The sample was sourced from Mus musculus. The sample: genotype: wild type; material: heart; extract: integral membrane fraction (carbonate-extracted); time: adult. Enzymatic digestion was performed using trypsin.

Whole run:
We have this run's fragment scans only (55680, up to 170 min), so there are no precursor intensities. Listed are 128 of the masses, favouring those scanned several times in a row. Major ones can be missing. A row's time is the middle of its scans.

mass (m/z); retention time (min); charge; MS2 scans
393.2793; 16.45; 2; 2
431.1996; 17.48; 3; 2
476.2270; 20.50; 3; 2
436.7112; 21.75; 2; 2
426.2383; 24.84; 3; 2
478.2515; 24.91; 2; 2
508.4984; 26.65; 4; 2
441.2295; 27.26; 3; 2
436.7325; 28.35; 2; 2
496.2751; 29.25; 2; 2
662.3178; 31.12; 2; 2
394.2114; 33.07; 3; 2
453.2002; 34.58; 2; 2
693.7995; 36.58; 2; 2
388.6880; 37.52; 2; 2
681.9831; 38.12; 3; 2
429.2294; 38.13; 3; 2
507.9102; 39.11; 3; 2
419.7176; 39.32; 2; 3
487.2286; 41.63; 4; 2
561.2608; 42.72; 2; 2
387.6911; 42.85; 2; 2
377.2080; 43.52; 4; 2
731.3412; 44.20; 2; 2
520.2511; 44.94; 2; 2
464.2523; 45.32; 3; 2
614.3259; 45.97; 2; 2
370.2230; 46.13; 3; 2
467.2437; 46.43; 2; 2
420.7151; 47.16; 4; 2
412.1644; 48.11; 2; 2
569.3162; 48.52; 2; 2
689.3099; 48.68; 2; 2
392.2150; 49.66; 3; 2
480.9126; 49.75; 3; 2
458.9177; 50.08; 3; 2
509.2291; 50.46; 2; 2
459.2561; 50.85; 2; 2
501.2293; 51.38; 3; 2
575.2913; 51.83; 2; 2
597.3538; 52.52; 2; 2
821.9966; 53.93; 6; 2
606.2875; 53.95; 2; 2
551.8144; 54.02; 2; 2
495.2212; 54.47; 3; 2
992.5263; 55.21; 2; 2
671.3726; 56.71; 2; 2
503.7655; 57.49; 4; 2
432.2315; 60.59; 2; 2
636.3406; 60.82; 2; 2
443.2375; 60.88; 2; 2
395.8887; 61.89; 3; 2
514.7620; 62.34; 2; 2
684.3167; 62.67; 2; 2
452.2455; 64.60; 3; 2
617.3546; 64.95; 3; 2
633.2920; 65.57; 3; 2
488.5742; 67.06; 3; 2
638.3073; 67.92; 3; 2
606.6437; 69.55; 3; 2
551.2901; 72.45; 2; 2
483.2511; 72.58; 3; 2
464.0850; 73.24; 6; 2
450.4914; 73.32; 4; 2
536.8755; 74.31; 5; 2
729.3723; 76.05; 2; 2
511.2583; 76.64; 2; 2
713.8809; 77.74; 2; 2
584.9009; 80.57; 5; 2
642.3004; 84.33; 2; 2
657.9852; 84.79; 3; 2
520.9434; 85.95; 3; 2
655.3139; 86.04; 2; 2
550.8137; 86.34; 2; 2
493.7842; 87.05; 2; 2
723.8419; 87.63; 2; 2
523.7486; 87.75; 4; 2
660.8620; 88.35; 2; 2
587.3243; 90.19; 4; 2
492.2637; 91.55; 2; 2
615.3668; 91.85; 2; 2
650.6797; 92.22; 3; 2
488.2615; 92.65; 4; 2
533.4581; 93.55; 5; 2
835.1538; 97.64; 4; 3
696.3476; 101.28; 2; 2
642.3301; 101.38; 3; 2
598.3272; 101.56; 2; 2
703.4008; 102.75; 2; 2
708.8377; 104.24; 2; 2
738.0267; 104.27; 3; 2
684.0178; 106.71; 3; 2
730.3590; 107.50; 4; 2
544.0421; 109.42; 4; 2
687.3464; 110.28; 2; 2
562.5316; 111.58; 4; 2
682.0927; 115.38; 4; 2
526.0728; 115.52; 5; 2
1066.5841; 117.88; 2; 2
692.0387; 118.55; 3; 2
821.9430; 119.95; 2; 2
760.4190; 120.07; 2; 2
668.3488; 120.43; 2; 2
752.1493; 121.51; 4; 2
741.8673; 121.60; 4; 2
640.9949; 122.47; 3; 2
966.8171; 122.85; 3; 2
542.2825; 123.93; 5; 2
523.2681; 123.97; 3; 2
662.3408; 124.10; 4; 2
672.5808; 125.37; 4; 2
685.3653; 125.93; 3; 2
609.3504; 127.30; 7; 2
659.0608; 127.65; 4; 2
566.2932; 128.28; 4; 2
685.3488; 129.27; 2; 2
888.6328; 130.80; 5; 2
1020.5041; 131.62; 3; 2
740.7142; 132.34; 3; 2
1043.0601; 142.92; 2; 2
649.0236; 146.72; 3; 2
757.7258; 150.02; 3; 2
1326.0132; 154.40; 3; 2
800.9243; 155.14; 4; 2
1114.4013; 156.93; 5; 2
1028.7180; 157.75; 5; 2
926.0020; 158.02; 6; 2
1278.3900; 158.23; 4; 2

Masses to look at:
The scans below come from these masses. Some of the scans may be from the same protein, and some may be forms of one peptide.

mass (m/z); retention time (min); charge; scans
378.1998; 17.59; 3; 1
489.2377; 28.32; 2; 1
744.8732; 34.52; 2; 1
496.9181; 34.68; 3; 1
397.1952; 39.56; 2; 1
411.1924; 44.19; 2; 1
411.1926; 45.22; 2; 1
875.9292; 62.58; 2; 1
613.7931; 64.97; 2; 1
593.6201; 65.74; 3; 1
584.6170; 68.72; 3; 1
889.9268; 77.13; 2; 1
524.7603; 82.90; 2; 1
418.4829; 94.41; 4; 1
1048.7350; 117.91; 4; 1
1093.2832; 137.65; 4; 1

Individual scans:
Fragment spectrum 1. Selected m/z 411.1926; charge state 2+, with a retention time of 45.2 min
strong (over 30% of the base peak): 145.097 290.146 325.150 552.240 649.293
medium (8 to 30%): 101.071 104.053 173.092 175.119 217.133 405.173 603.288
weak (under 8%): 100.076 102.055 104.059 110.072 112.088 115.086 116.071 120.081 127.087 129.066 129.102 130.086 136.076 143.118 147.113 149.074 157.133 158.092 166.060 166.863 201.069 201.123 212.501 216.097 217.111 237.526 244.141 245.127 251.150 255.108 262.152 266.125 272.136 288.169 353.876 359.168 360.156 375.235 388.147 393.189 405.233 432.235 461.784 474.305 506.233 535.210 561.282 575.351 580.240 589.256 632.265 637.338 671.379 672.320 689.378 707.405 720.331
Peptide: TAPFDS(fo)R [good, 90%]
Peaks accounted for: R-17 immonium = 112.09 | F immonium = 120.08 | a_2 = 145.10 | y_1-17 = 158.09 | b_2 = 173.09 | y_1 = 175.12 | internal-PF-28 = 217.13 | internal-PF = 245.13 | y_2-18 = 272.14 | y_2 = 290.15 | y_5^2+ = 325.15 | internal-PFD = 360.16 | y_3-17 = 388.15 | y_3 = 405.17 | y_4-17 = 535.21 | y_4 = 552.24 | y_5-17 = 632.27 | y_5 = 649.29 | y_6 = 720.33

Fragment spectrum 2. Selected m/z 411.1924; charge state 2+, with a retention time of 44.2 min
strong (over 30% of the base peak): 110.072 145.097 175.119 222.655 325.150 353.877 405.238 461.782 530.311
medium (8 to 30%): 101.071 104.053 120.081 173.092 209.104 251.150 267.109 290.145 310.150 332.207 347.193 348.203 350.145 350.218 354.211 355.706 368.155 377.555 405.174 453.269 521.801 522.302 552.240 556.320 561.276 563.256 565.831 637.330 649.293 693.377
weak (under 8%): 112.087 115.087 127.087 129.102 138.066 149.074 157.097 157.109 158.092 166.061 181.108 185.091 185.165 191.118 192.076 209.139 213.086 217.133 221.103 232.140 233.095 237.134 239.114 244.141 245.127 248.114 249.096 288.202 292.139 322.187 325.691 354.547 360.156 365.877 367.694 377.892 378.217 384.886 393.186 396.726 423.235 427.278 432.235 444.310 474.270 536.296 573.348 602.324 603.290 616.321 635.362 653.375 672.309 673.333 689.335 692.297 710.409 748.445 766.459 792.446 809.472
The same precursor as scan 1. The peaks in common include scan 1's b_2, y_1, y_2, y_3, y_4, y_5 and y_5^2+.
Peptide: TAPFDS(fo)R [good, 90%]
Peaks accounted for: R-17 immonium = 112.09 | F immonium = 120.08 | a_2 = 145.10 | y_1-18 = 157.11 | y_1-17 = 158.09 | b_2 = 173.09 | y_1 = 175.12 | y_2 = 290.15 | y_5^2+ = 325.15 | internal-PFD = 360.16 | y_3 = 405.17 | y_4 = 552.24 | y_5 = 649.29

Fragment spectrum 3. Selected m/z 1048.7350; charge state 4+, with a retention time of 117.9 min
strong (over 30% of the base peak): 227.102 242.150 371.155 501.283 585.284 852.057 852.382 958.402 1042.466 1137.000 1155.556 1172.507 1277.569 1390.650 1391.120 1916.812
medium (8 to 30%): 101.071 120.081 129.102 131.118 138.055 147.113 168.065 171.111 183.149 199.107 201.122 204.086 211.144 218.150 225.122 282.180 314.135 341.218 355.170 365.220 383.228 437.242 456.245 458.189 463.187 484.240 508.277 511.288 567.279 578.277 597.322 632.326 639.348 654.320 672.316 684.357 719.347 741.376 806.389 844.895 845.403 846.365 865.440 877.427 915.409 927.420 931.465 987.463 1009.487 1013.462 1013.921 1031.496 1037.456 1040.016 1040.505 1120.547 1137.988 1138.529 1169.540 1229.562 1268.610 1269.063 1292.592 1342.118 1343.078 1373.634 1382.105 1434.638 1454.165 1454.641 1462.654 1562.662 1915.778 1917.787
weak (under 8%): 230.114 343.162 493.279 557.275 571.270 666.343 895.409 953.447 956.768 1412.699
Peptide: IQVDESPSADLLGSPEPLATQQPQEEEEHC(cam)ASSMPWAK [firm, 99%]
Peaks accounted for: Q immonium = 101.07 | y_1-18 = 129.10 | y_1 = 147.11 | internal-LG = 171.11 | internal-PL-28 = 183.15 | internal-PE-28 = 199.11 | y_2-17 = 201.12 | internal-PL = 211.14 | y_2 = 218.15 | b_2-17 = 225.12 | internal-PE = 227.10 | internal-TQ = 230.11 | b_2 = 242.15 | internal-PLA = 282.18 | internal-ESP = 314.14 | b_3 = 341.22 | internal-QVD = 343.16 | internal-PSAD = 371.16 | internal-PLAT = 383.23 | internal-PEPL = 437.24 | b_4 = 456.25 | internal-PSADL = 484.24 | y_4 = 501.28 | internal-PEPLA = 508.28 | internal-PLATQ = 511.29 | b_5-18 = 567.28 | b_5 = 585.28 | internal-PSADLL = 597.32 | y_5 = 632.33 | internal-PLATQQ = 639.35 | b_6-18 = 654.32 | b_6 = 672.32 | y_6 = 719.35 | y_7 = 806.39 | y_22^3+ = 852.06 | y_8 = 877.43 | y_24^3+ = 927.42 | y_16^2+ = 958.40 | y_17-17^2+ = 1013.92 | y_9 = 1037.46 | b_10 = 1042.47 | y_19^2+ = 1137.00 | b_11-17 = 1138.53 | b_11 = 1155.56 | y_20^2+ = 1172.51 | y_22-17^2+ = 1269.06 | y_22^2+ = 1277.57 | y_23^2+ = 1342.12 | y_24-17^2+ = 1382.11 | b_14 = 1412.70 | y_26^2+ = 1462.65 | y_16 = 1915.78

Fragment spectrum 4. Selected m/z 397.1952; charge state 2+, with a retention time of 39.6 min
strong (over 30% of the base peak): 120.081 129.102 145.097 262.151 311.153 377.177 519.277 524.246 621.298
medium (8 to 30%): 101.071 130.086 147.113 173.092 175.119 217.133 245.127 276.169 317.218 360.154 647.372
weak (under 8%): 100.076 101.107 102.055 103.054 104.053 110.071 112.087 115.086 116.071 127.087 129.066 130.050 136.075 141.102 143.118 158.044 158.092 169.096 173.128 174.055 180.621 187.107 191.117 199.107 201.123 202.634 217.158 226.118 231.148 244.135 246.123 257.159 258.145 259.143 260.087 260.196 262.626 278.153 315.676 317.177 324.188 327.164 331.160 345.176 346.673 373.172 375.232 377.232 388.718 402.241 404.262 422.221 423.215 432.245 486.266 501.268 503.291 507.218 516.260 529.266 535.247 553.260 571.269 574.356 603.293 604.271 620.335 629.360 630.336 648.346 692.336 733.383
Compared with scan 2, the neutral mass is about 27.99 Da lighter. Recurring here: scan 2's b_2 and y_1. Shifted by that mass, divided by the ion's charge: scan 2's y_2 to 262.15, y_3 to 377.18, y_4 to 524.25, y_5 to 621.30, y_5^2+ to 311.15.
Peptide: TAPFDSR [firm, 99%]
Peaks accounted for: R-17 immonium = 112.09 | F immonium = 120.08 | internal-AP-28 = 141.10 | a_2 = 145.10 | y_1-17 = 158.09 | internal-AP = 169.10 | b_2 = 173.09 | y_1 = 175.12 | y_2-17 = 245.13 | y_2 = 262.15 | y_4^2+ = 262.63 | y_5^2+ = 311.15 | y_6^2+ = 346.67 | y_3-17 = 360.15 | y_3 = 377.18 | y_4-17 = 507.22 | y_4 = 524.25 | y_5-18 = 603.29 | y_5-17 = 604.27 | y_5 = 621.30 | y_6 = 692.34

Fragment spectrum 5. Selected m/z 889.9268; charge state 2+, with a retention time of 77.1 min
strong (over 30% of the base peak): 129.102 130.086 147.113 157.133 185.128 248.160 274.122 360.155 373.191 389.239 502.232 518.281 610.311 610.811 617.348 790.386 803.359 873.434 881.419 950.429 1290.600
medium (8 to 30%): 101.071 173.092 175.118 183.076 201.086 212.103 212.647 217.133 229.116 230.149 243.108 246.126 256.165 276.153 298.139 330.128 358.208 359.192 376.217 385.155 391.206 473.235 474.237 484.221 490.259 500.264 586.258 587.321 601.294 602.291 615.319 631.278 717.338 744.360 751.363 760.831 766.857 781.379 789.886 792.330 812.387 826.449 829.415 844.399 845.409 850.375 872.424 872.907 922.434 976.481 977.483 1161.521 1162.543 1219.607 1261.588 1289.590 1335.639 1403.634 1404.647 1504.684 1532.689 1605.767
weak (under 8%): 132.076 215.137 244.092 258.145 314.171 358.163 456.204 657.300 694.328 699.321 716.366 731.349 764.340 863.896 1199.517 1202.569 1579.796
Peptide: (fo)-TAPFDSRFPNQNQTK [fair, 80%]; or T(fo)APFDSRFPNQNQTK [speculative, 5%]
Peaks accounted for, assuming the first: Q immonium = 101.07 | y_1-18 = 129.10 | y_1-17 = 130.09 | y_1 = 147.11 | a_2 = 173.09 | b_2-18 = 183.08 | b_2 = 201.09 | y_2-18 = 230.15 | y_2 = 248.16 | b_3 = 298.14 | y_3-18 = 358.21 | y_3-17 = 359.19 | internal-PFD = 360.16 | y_3 = 376.22 | internal-SRF = 391.21 | y_4-17 = 473.24 | y_4 = 490.26 | y_5-17 = 601.29 | y_10^2+ = 610.31 | y_10^2+ M+1 = 610.81 | y_13-17^2+ = 781.38 | y_13^2+ = 789.89 | b_7 = 803.36 | y_7-17 = 812.39 | y_7 = 829.42 | p-17^2+ = 881.42 | a_8 = 922.43 | b_8 = 950.43 | y_8 = 976.48 | y_8 M+1 = 977.48 | b_10 = 1161.52 | y_10-17 = 1202.57 | y_10 = 1219.61 | a_11 = 1261.59 | b_11 = 1289.59 | b_12 = 1403.63 | b_12 M+1 = 1404.65

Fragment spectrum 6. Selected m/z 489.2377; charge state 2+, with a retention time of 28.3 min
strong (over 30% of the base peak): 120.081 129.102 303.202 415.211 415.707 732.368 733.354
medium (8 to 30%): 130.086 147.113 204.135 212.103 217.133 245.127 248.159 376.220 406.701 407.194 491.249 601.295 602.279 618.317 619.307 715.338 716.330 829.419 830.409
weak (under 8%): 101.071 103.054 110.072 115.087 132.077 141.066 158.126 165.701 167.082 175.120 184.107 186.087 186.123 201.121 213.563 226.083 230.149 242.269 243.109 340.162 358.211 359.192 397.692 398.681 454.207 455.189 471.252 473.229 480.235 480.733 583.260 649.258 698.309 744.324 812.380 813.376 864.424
Peptide: FPNQN(deam)QTK [firm, 98%]
Peaks accounted for: Q immonium = 101.07 | F immonium = 120.08 | y_1-18 = 129.10 | y_1-17 = 130.09 | y_1 = 147.11 | internal-PN-28 = 184.11 | internal-PN = 212.10 | a_2 = 217.13 | y_2-18 = 230.15 | internal-NQ = 243.11 | b_2 = 245.13 | y_2 = 248.16 | internal-PNQ = 340.16 | y_3-18 = 358.21 | y_3-17 = 359.19 | y_3 = 376.22 | y_7-18^2+ = 406.70 | y_7-17^2+ = 407.19 | y_7^2+ = 415.71 | internal-PNQN(deam) = 455.19 | y_4-18 = 473.23 | p-18^2+ = 480.24 | p-17^2+ = 480.73 | y_4 = 491.25 | y_5-18 = 601.30 | y_5-17 = 602.28 | y_5 = 619.31 | y_6-18 = 715.34 | y_6-17 = 716.33 | y_6 = 733.35 | y_7-18 = 812.38 | y_7-17 = 813.38 | y_7 = 830.41

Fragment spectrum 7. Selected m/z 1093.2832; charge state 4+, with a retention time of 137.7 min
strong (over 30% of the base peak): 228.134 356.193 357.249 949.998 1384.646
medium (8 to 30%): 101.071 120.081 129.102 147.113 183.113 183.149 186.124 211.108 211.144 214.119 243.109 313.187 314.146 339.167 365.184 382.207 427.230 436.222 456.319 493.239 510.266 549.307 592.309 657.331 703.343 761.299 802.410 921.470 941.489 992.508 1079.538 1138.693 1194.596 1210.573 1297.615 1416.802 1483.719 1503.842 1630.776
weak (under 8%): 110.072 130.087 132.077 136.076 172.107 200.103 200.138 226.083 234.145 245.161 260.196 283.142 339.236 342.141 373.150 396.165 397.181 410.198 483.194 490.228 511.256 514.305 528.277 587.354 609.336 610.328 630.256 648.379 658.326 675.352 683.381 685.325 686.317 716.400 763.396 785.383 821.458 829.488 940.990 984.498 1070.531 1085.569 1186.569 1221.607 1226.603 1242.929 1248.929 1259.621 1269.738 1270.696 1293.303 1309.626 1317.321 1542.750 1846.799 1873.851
Peptide: not identified

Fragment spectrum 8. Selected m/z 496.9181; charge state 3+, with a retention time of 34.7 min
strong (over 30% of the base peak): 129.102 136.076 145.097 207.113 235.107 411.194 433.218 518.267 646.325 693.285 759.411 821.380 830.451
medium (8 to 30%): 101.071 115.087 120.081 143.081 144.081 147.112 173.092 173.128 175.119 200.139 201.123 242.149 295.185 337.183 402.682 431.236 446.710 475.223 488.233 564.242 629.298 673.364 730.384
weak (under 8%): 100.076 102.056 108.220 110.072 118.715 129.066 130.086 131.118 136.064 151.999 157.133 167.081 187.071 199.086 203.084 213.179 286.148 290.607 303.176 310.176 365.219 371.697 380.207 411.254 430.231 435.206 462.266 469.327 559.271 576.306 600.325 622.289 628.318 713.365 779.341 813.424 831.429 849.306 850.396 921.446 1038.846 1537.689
Peptide: VTTGGNQTGPNSSIR [good, 90%]
Peaks accounted for: Q immonium = 101.07 | a_2 = 173.13 | y_1 = 175.12 | b_2 = 201.12 | y_6^2+ = 337.18 | y_4 = 462.27 | y_5 = 576.31 | y_6 = 673.36 | y_7-17 = 713.37 | y_7 = 730.38 | y_8-18 = 813.42 | y_8 = 831.43

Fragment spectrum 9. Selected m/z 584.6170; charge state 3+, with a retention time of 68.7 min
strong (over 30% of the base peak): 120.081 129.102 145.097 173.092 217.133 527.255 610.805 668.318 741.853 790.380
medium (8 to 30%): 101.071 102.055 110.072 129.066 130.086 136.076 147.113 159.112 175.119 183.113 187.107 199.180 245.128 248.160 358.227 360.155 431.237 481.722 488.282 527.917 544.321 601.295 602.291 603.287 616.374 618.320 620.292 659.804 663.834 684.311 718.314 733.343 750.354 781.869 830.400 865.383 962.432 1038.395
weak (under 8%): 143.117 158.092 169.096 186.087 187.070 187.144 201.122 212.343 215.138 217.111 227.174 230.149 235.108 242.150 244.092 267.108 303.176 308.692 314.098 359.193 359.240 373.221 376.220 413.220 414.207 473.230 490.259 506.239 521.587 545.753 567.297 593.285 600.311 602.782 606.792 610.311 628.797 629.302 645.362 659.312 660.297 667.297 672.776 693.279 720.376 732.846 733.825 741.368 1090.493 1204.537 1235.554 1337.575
Against scan 6, this peptide measures about 774.37 Da heavier. The peaks in common include that scan's y_1, y_2, y_3, y_6 and y_7.
Peptide: TAPFDSRFPN(deam)QNQTK [firm, 99%]
Peaks accounted for: Q immonium = 101.07 | F immonium = 120.08 | y_1-18 = 129.10 | y_1-17 = 130.09 | a_2 = 145.10 | y_1 = 147.11 | internal-AP = 169.10 | b_2 = 173.09 | internal-PF-28 = 217.13 | y_2-18 = 230.15 | a_3 = 242.15 | internal-N(deam)Q = 244.09 | internal-PF = 245.13 | y_2 = 248.16 | y_3-17 = 359.19 | internal-PFD = 360.16 | y_3 = 376.22 | y_4 = 490.26 | internal-FDSR = 506.24 | y_13^3+ = 527.26 | y_5-18 = 600.31 | y_5-17 = 601.30 | y_10-17^2+ = 602.29 | internal-PFDSR = 603.29 | y_10^2+ = 610.81 | y_5 = 618.32 | y_11-18^2+ = 659.31 | y_11-17^2+ = 659.80 | y_11^2+ = 668.32 | y_12-18^2+ = 732.85 | y_6 = 733.34 | y_12^2+ = 741.85 | internal-PFDSRF = 750.35 | y_13-17^2+ = 781.87 | y_13^2+ = 790.38 | y_7 = 830.40

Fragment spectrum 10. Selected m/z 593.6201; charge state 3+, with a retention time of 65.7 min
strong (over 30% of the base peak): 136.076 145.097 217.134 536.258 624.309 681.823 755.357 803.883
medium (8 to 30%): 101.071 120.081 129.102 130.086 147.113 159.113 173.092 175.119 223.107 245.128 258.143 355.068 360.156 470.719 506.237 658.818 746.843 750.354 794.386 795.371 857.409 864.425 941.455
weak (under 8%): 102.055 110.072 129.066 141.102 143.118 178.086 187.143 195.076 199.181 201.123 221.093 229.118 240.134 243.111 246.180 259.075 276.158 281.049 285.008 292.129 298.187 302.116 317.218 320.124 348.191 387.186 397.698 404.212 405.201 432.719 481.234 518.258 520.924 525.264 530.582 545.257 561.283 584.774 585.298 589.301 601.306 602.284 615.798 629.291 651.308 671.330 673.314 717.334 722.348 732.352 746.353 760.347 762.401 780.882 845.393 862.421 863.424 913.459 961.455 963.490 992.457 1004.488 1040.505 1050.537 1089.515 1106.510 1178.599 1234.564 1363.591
Compared with scan 9, this peptide measures about 27.01 Da heavier. The peaks in common include scan 9's b_2 and y_1. Moved by the same mass, divided by the ion's charge: scan 9's y_7 to 857.41, y_10^2+ to 624.31, y_11^2+ to 681.82, y_12^2+ to 755.36, y_13^2+ to 803.88.
Peptide: TAPFDSRFPNQNQT(fo)K [good, 90%]
Peaks accounted for: Q immonium = 101.07 | F immonium = 120.08 | y_1-18 = 129.10 | y_1-17 = 130.09 | a_2 = 145.10 | y_1 = 147.11 | b_2 = 173.09 | internal-PF-28 = 217.13 | internal-NQ = 243.11 | internal-PF = 245.13 | y_2-18 = 258.14 | y_2 = 276.16 | internal-PFD = 360.16 | y_3-17 = 387.19 | y_3 = 404.21 | internal-FDSR = 506.24 | y_4 = 518.26 | y_13^3+ = 536.26 | y_10-17^2+ = 615.80 | y_10^2+ = 624.31 | y_5-17 = 629.29 | y_11-17^2+ = 673.31 | y_11^2+ = 681.82 | y_12-18^2+ = 746.35 | y_12-17^2+ = 746.84 | internal-PFDSRF = 750.35 | y_12^2+ = 755.36 | y_13-17^2+ = 795.37 | y_13^2+ = 803.88 | y_7 = 857.41 | y_8 = 1004.49

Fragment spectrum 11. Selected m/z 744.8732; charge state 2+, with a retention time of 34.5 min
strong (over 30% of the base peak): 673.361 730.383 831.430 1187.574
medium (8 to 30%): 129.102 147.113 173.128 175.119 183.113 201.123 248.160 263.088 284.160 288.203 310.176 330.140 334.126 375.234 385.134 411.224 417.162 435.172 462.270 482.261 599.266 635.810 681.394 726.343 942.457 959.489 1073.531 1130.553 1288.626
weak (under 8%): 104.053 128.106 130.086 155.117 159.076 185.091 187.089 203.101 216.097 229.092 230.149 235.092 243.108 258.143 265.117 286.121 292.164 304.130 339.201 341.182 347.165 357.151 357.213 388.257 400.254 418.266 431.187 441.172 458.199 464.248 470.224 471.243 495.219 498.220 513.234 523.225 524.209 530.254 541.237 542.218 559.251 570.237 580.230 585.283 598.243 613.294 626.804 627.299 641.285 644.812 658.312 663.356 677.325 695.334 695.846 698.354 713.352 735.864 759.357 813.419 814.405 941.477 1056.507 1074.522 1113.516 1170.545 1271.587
Same neutral mass as scan 8, at another charge and at about the same time. The peaks in common include that scan's b_2, y_1, y_4, y_6, y_7 and y_8.
Peptide: VTTGGNQTGPNSSIR [firm, 99%]
Peaks accounted for: internal-TG = 159.08 | a_2 = 173.13 | y_1 = 175.12 | b_2-18 = 183.11 | internal-TT-18 = 185.09 | b_2 = 201.12 | internal-TT = 203.10 | internal-TGG = 216.10 | internal-GGN = 229.09 | internal-NQ = 243.11 | b_3-18 = 284.16 | y_2 = 288.20 | internal-TGGN = 330.14 | b_4-18 = 341.18 | internal-GGNQ = 357.15 | y_3 = 375.23 | y_4 = 462.27 | y_9-18^2+ = 471.24 | b_6-17 = 513.23 | b_6 = 530.25 | y_12-18^2+ = 585.28 | y_13-18^2+ = 635.81 | b_7-17 = 641.29 | y_13^2+ = 644.81 | b_7 = 658.31 | y_6 = 673.36 | y_14^2+ = 695.33 | y_7-17 = 713.35 | y_7 = 730.38 | p-18^2+ = 735.86 | b_8 = 759.36 | y_8-18 = 813.42 | y_8-17 = 814.41 | y_8 = 831.43 | y_9-18 = 941.48 | y_9-17 = 942.46 | y_9 = 959.49 | y_10-17 = 1056.51 | y_10 = 1073.53 | y_11-17 = 1113.52 | y_11 = 1130.55 | y_12-17 = 1170.55 | y_12 = 1187.57 | y_13-17 = 1271.59 | y_13 = 1288.63

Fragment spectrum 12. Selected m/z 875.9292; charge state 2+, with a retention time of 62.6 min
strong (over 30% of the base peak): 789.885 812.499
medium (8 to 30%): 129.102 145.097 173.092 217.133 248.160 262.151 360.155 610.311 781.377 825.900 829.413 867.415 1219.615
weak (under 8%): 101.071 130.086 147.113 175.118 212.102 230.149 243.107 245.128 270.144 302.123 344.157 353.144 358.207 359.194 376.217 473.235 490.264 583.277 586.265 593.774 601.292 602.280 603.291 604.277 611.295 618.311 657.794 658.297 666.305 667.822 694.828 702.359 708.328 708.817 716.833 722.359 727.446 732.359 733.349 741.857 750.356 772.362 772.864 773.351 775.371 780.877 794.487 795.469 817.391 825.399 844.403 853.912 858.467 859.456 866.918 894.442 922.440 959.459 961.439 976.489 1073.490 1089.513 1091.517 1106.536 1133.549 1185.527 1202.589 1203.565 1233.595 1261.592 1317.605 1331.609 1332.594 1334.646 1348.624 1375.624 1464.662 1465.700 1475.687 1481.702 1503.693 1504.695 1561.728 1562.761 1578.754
Relative to scan 9, this peptide measures about 0.99 Da lighter. Recurring here: scan 9's b_2, y_1, y_2, y_3, y_4 and y_5. Shifted by that mass, divided by the ion's charge: scan 9's y_6 to 732.36, y_7 to 829.41, y_10^2+ to 610.31, y_11^2+ to 667.82, y_13^2+ to 789.89.
Peptide: TAPFDSRFPNQNQTK [firm, 99%]
Peaks accounted for: Q immonium = 101.07 | y_1-18 = 129.10 | y_1-17 = 130.09 | a_2 = 145.10 | y_1 = 147.11 | b_2 = 173.09 | internal-PN = 212.10 | internal-PF-28 = 217.13 | y_2-18 = 230.15 | internal-NQ = 243.11 | internal-PF = 245.13 | y_2 = 248.16 | b_3 = 270.14 | internal-NQT = 344.16 | y_3-18 = 358.21 | y_3-17 = 359.19 | internal-PFD = 360.16 | y_3 = 376.22 | y_4-17 = 473.24 | y_4 = 490.26 | y_5-17 = 601.29 | internal-PFDSR = 603.29 | y_10^2+ = 610.31 | y_5 = 618.31 | y_11^2+ = 667.82 | y_6 = 732.36 | internal-PFDSRF = 750.36 | b_7 = 775.37 | y_13-18^2+ = 780.88 | y_13-17^2+ = 781.38 | y_13^2+ = 789.89 | y_14^2+ = 825.40 | y_14^2+ M+1 = 825.90 | y_7 = 829.41 | p-18^2+ = 866.92 | p-17^2+ = 867.42 | a_8 = 894.44 | b_8 = 922.44 | y_8-17 = 959.46 | y_8 = 976.49 | b_10 = 1133.55 | y_10-17 = 1202.59 | y_10 = 1219.62 | a_11 = 1233.60 | b_11 = 1261.59 | y_11-17 = 1317.61 | y_11 = 1334.65 | b_12 = 1375.62 | y_12-17 = 1464.66 | y_12 = 1481.70 | b_13 = 1503.69 | b_13 M+1 = 1504.70 | y_13-17 = 1561.73 | y_13 = 1578.75

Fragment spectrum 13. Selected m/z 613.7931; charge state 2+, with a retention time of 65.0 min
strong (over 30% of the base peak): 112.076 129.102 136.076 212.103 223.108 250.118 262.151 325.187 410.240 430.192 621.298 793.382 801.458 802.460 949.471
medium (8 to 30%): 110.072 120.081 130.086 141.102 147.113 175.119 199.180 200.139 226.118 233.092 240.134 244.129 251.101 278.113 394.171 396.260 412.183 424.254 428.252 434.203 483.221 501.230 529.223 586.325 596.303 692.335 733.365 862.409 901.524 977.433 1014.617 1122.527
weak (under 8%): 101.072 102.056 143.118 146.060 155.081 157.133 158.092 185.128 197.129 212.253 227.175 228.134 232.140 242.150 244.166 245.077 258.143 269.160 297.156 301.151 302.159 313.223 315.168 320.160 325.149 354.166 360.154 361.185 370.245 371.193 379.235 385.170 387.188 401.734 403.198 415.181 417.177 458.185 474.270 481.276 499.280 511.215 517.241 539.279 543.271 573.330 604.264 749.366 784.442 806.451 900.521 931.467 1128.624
Compared with scan 4, the neutral mass is about 433.20 Da heavier. Recurring here: scan 4's y_1, y_2, y_5 and y_6.
Peptide: NYK(fo)TAPFDSR [good, 90%]
Peaks accounted for: F immonium = 120.08 | Y immonium = 136.08 | y_1-17 = 158.09 | y_1 = 175.12 | a_2 = 250.12 | y_2 = 262.15 | b_2 = 278.11 | y_3-17 = 360.15 | b_3-17 = 417.18 | b_3 = 434.20 | b_8^2+ = 483.22 | b_4-18 = 517.24 | y_5 = 621.30 | y_6 = 692.34 | y_7 = 793.38 | y_8-18 = 931.47 | y_8 = 949.47

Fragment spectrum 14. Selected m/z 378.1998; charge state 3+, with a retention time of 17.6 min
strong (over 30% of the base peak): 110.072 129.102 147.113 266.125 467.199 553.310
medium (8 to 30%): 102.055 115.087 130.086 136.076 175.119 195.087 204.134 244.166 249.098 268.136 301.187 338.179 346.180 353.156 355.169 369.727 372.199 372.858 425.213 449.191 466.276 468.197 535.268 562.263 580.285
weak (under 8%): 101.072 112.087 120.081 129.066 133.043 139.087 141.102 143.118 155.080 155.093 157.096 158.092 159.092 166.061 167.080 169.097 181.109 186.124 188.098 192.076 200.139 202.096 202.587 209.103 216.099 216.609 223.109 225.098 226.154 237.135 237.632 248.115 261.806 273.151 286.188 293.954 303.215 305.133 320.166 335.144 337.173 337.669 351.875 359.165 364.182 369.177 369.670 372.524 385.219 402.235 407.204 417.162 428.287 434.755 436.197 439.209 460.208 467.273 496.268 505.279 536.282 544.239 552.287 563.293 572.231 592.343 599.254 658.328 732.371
Peptide: HQSNISYRK [firm, 99%]
Peaks accounted for: Q immonium = 101.07 | H immonium = 110.07 | R-17 immonium = 112.09 | y_1-18 = 129.10 | y_1-17 = 130.09 | Y immonium = 136.08 | y_1 = 147.11 | internal-QS = 216.10 | b_4-18^2+ = 225.10 | b_2-18 = 248.12 | b_2-17 = 249.10 | b_2 = 266.13 | y_2-17 = 286.19 | y_2 = 303.22 | b_3-18 = 335.14 | b_3 = 353.16 | p-18^3+ = 372.20 | p-17^3+ = 372.52 | internal-SYR = 407.20 | b_4-18 = 449.19 | y_3 = 466.28 | b_4 = 467.20 | y_4-17 = 536.28 | a_5 = 552.29 | y_4 = 553.31 | b_5 = 580.29

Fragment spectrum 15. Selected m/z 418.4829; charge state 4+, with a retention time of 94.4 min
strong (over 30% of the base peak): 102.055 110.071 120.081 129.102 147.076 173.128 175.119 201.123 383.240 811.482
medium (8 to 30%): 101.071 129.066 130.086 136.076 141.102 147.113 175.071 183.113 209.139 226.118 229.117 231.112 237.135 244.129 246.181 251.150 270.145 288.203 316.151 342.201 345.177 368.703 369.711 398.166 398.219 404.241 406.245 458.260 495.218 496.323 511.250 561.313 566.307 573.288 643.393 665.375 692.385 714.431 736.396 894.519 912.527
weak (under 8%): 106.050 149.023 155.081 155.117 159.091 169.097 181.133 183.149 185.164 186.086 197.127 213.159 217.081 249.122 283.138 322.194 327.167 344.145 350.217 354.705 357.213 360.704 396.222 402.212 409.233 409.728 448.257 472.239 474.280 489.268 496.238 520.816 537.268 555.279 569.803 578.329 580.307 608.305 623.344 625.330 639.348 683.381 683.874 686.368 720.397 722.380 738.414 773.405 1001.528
Peptide: SSLDLDKTPAFLHVK [firm, 99%]
Peaks accounted for: H immonium = 110.07 | F immonium = 120.08 | y_1-18 = 129.10 | y_1-17 = 130.09 | a_2 = 147.08 | y_1 = 147.11 | b_2 = 175.07 | y_2 = 246.18 | b_3-18 = 270.15 | internal-SLD = 316.15 | internal-DKT-18 = 327.17 | internal-LDL = 342.20 | internal-DLD = 344.15 | internal-DKT = 345.18 | internal-LHV = 350.22 | internal-LDK = 357.21 | y_3 = 383.24 | internal-FLH = 398.22 | y_7^2+ = 406.25 | y_8-17^2+ = 448.26 | internal-LDKT = 458.26 | internal-DLDK = 472.24 | y_4 = 496.32 | y_9^2+ = 520.82 | internal-PAFLH = 566.31 | y_10^2+ = 578.33 | y_5 = 643.39 | internal-PAFLHV = 665.38 | y_12-18^2+ = 683.38 | y_12-17^2+ = 683.87 | y_12^2+ = 692.39 | y_6 = 714.43 | y_7 = 811.48 | y_8-18 = 894.52 | y_8 = 912.53

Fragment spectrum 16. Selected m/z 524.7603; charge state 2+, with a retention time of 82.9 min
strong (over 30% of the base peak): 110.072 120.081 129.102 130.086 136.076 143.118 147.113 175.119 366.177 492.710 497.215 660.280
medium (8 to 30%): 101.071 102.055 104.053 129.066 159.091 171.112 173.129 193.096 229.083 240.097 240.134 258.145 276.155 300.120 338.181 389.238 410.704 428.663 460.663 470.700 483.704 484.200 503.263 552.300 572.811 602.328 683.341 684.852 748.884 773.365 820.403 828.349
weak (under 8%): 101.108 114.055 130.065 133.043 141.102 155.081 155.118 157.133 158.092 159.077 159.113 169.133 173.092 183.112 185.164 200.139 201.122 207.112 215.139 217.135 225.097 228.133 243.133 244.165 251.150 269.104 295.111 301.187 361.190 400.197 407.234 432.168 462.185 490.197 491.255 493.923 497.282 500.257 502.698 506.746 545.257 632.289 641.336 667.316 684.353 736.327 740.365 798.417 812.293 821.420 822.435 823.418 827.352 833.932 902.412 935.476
Peptide: (fo)-SLHMYLEK [fair, 70%]; or S(fo)LHMYLEK [speculative, 20%]
Peaks accounted for, assuming the first: K immonium = 101.11 | E immonium = 102.06 | M immonium = 104.05 | H immonium = 110.07 | y_1-18 = 129.10 | y_1-17 = 130.09 | Y immonium = 136.08 | y_1 = 147.11 | a_2 = 201.12 | internal-LE-28 = 215.14 | internal-LE = 243.13 | internal-LH = 251.15 | y_2-18 = 258.15 | internal-HM = 269.10 | y_2 = 276.16 | internal-MY = 295.11 | a_3 = 338.18 | b_3 = 366.18 | y_3 = 389.24 | y_6^2+ = 410.70 | internal-HMY = 432.17 | b_4 = 497.22 | internal-LHMY = 545.26 | y_4 = 552.30 | a_5 = 632.29 | b_5 = 660.28 | y_5 = 683.34 | b_6 = 773.37 | y_6 = 820.40 | b_7 = 902.41

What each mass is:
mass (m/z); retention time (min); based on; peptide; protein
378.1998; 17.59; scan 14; HQSNISYRK; Nebl
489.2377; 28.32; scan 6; FPNQN(deam)QTK; Cox6b1
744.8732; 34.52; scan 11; VTTGGNQTGPNSSIR; Mavs
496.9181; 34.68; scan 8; VTTGGNQTGPNSSIR; Mavs
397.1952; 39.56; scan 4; TAPFDSR; Cox6b1
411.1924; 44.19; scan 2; TAPFDS(fo)R; Cox6b1
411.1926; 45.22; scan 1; TAPFDS(fo)R; Cox6b1
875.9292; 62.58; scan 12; TAPFDSRFPNQNQTK; Cox6b1
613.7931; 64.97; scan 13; NYK(fo)TAPFDSR; Cox6b1
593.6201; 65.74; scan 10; TAPFDSRFPNQNQT(fo)K; Cox6b1
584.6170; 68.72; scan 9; TAPFDSRFPN(deam)QNQTK; Cox6b1
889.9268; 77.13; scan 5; (fo)-TAPFDSRFPNQNQTK (site uncertain); Cox6b1
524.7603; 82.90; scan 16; (fo)-SLHMYLEK (site uncertain); Eci1
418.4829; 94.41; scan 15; SSLDLDKTPAFLHVK; Nebl
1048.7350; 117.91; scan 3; IQVDESPSADLLGSPEPLATQQPQEEEEHC(cam)ASSMPWAK; Mavs
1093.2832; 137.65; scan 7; unassigned; -

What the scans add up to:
- Scans 1, 2, 4, 5, 6, 9, 10, 12 and 13: 4 peptides of Cytochrome c oxidase subunit 6B1 (Cox6b1, P56391). These scans cover residues 11-28 of its 86 residues.
- Scans 3, 8 and 11: 2 peptides of Mitochondrial antiviral-signaling protein (Mavs, Q8VCF0). These scans cover residues 372-386 and 441-478 of its 503 residues.
- Scans 14 and 15: 2 peptides of Nebulette (Nebl, B7ZCI2). These scans cover residues 157-165 and 387-401 of its 1014 residues.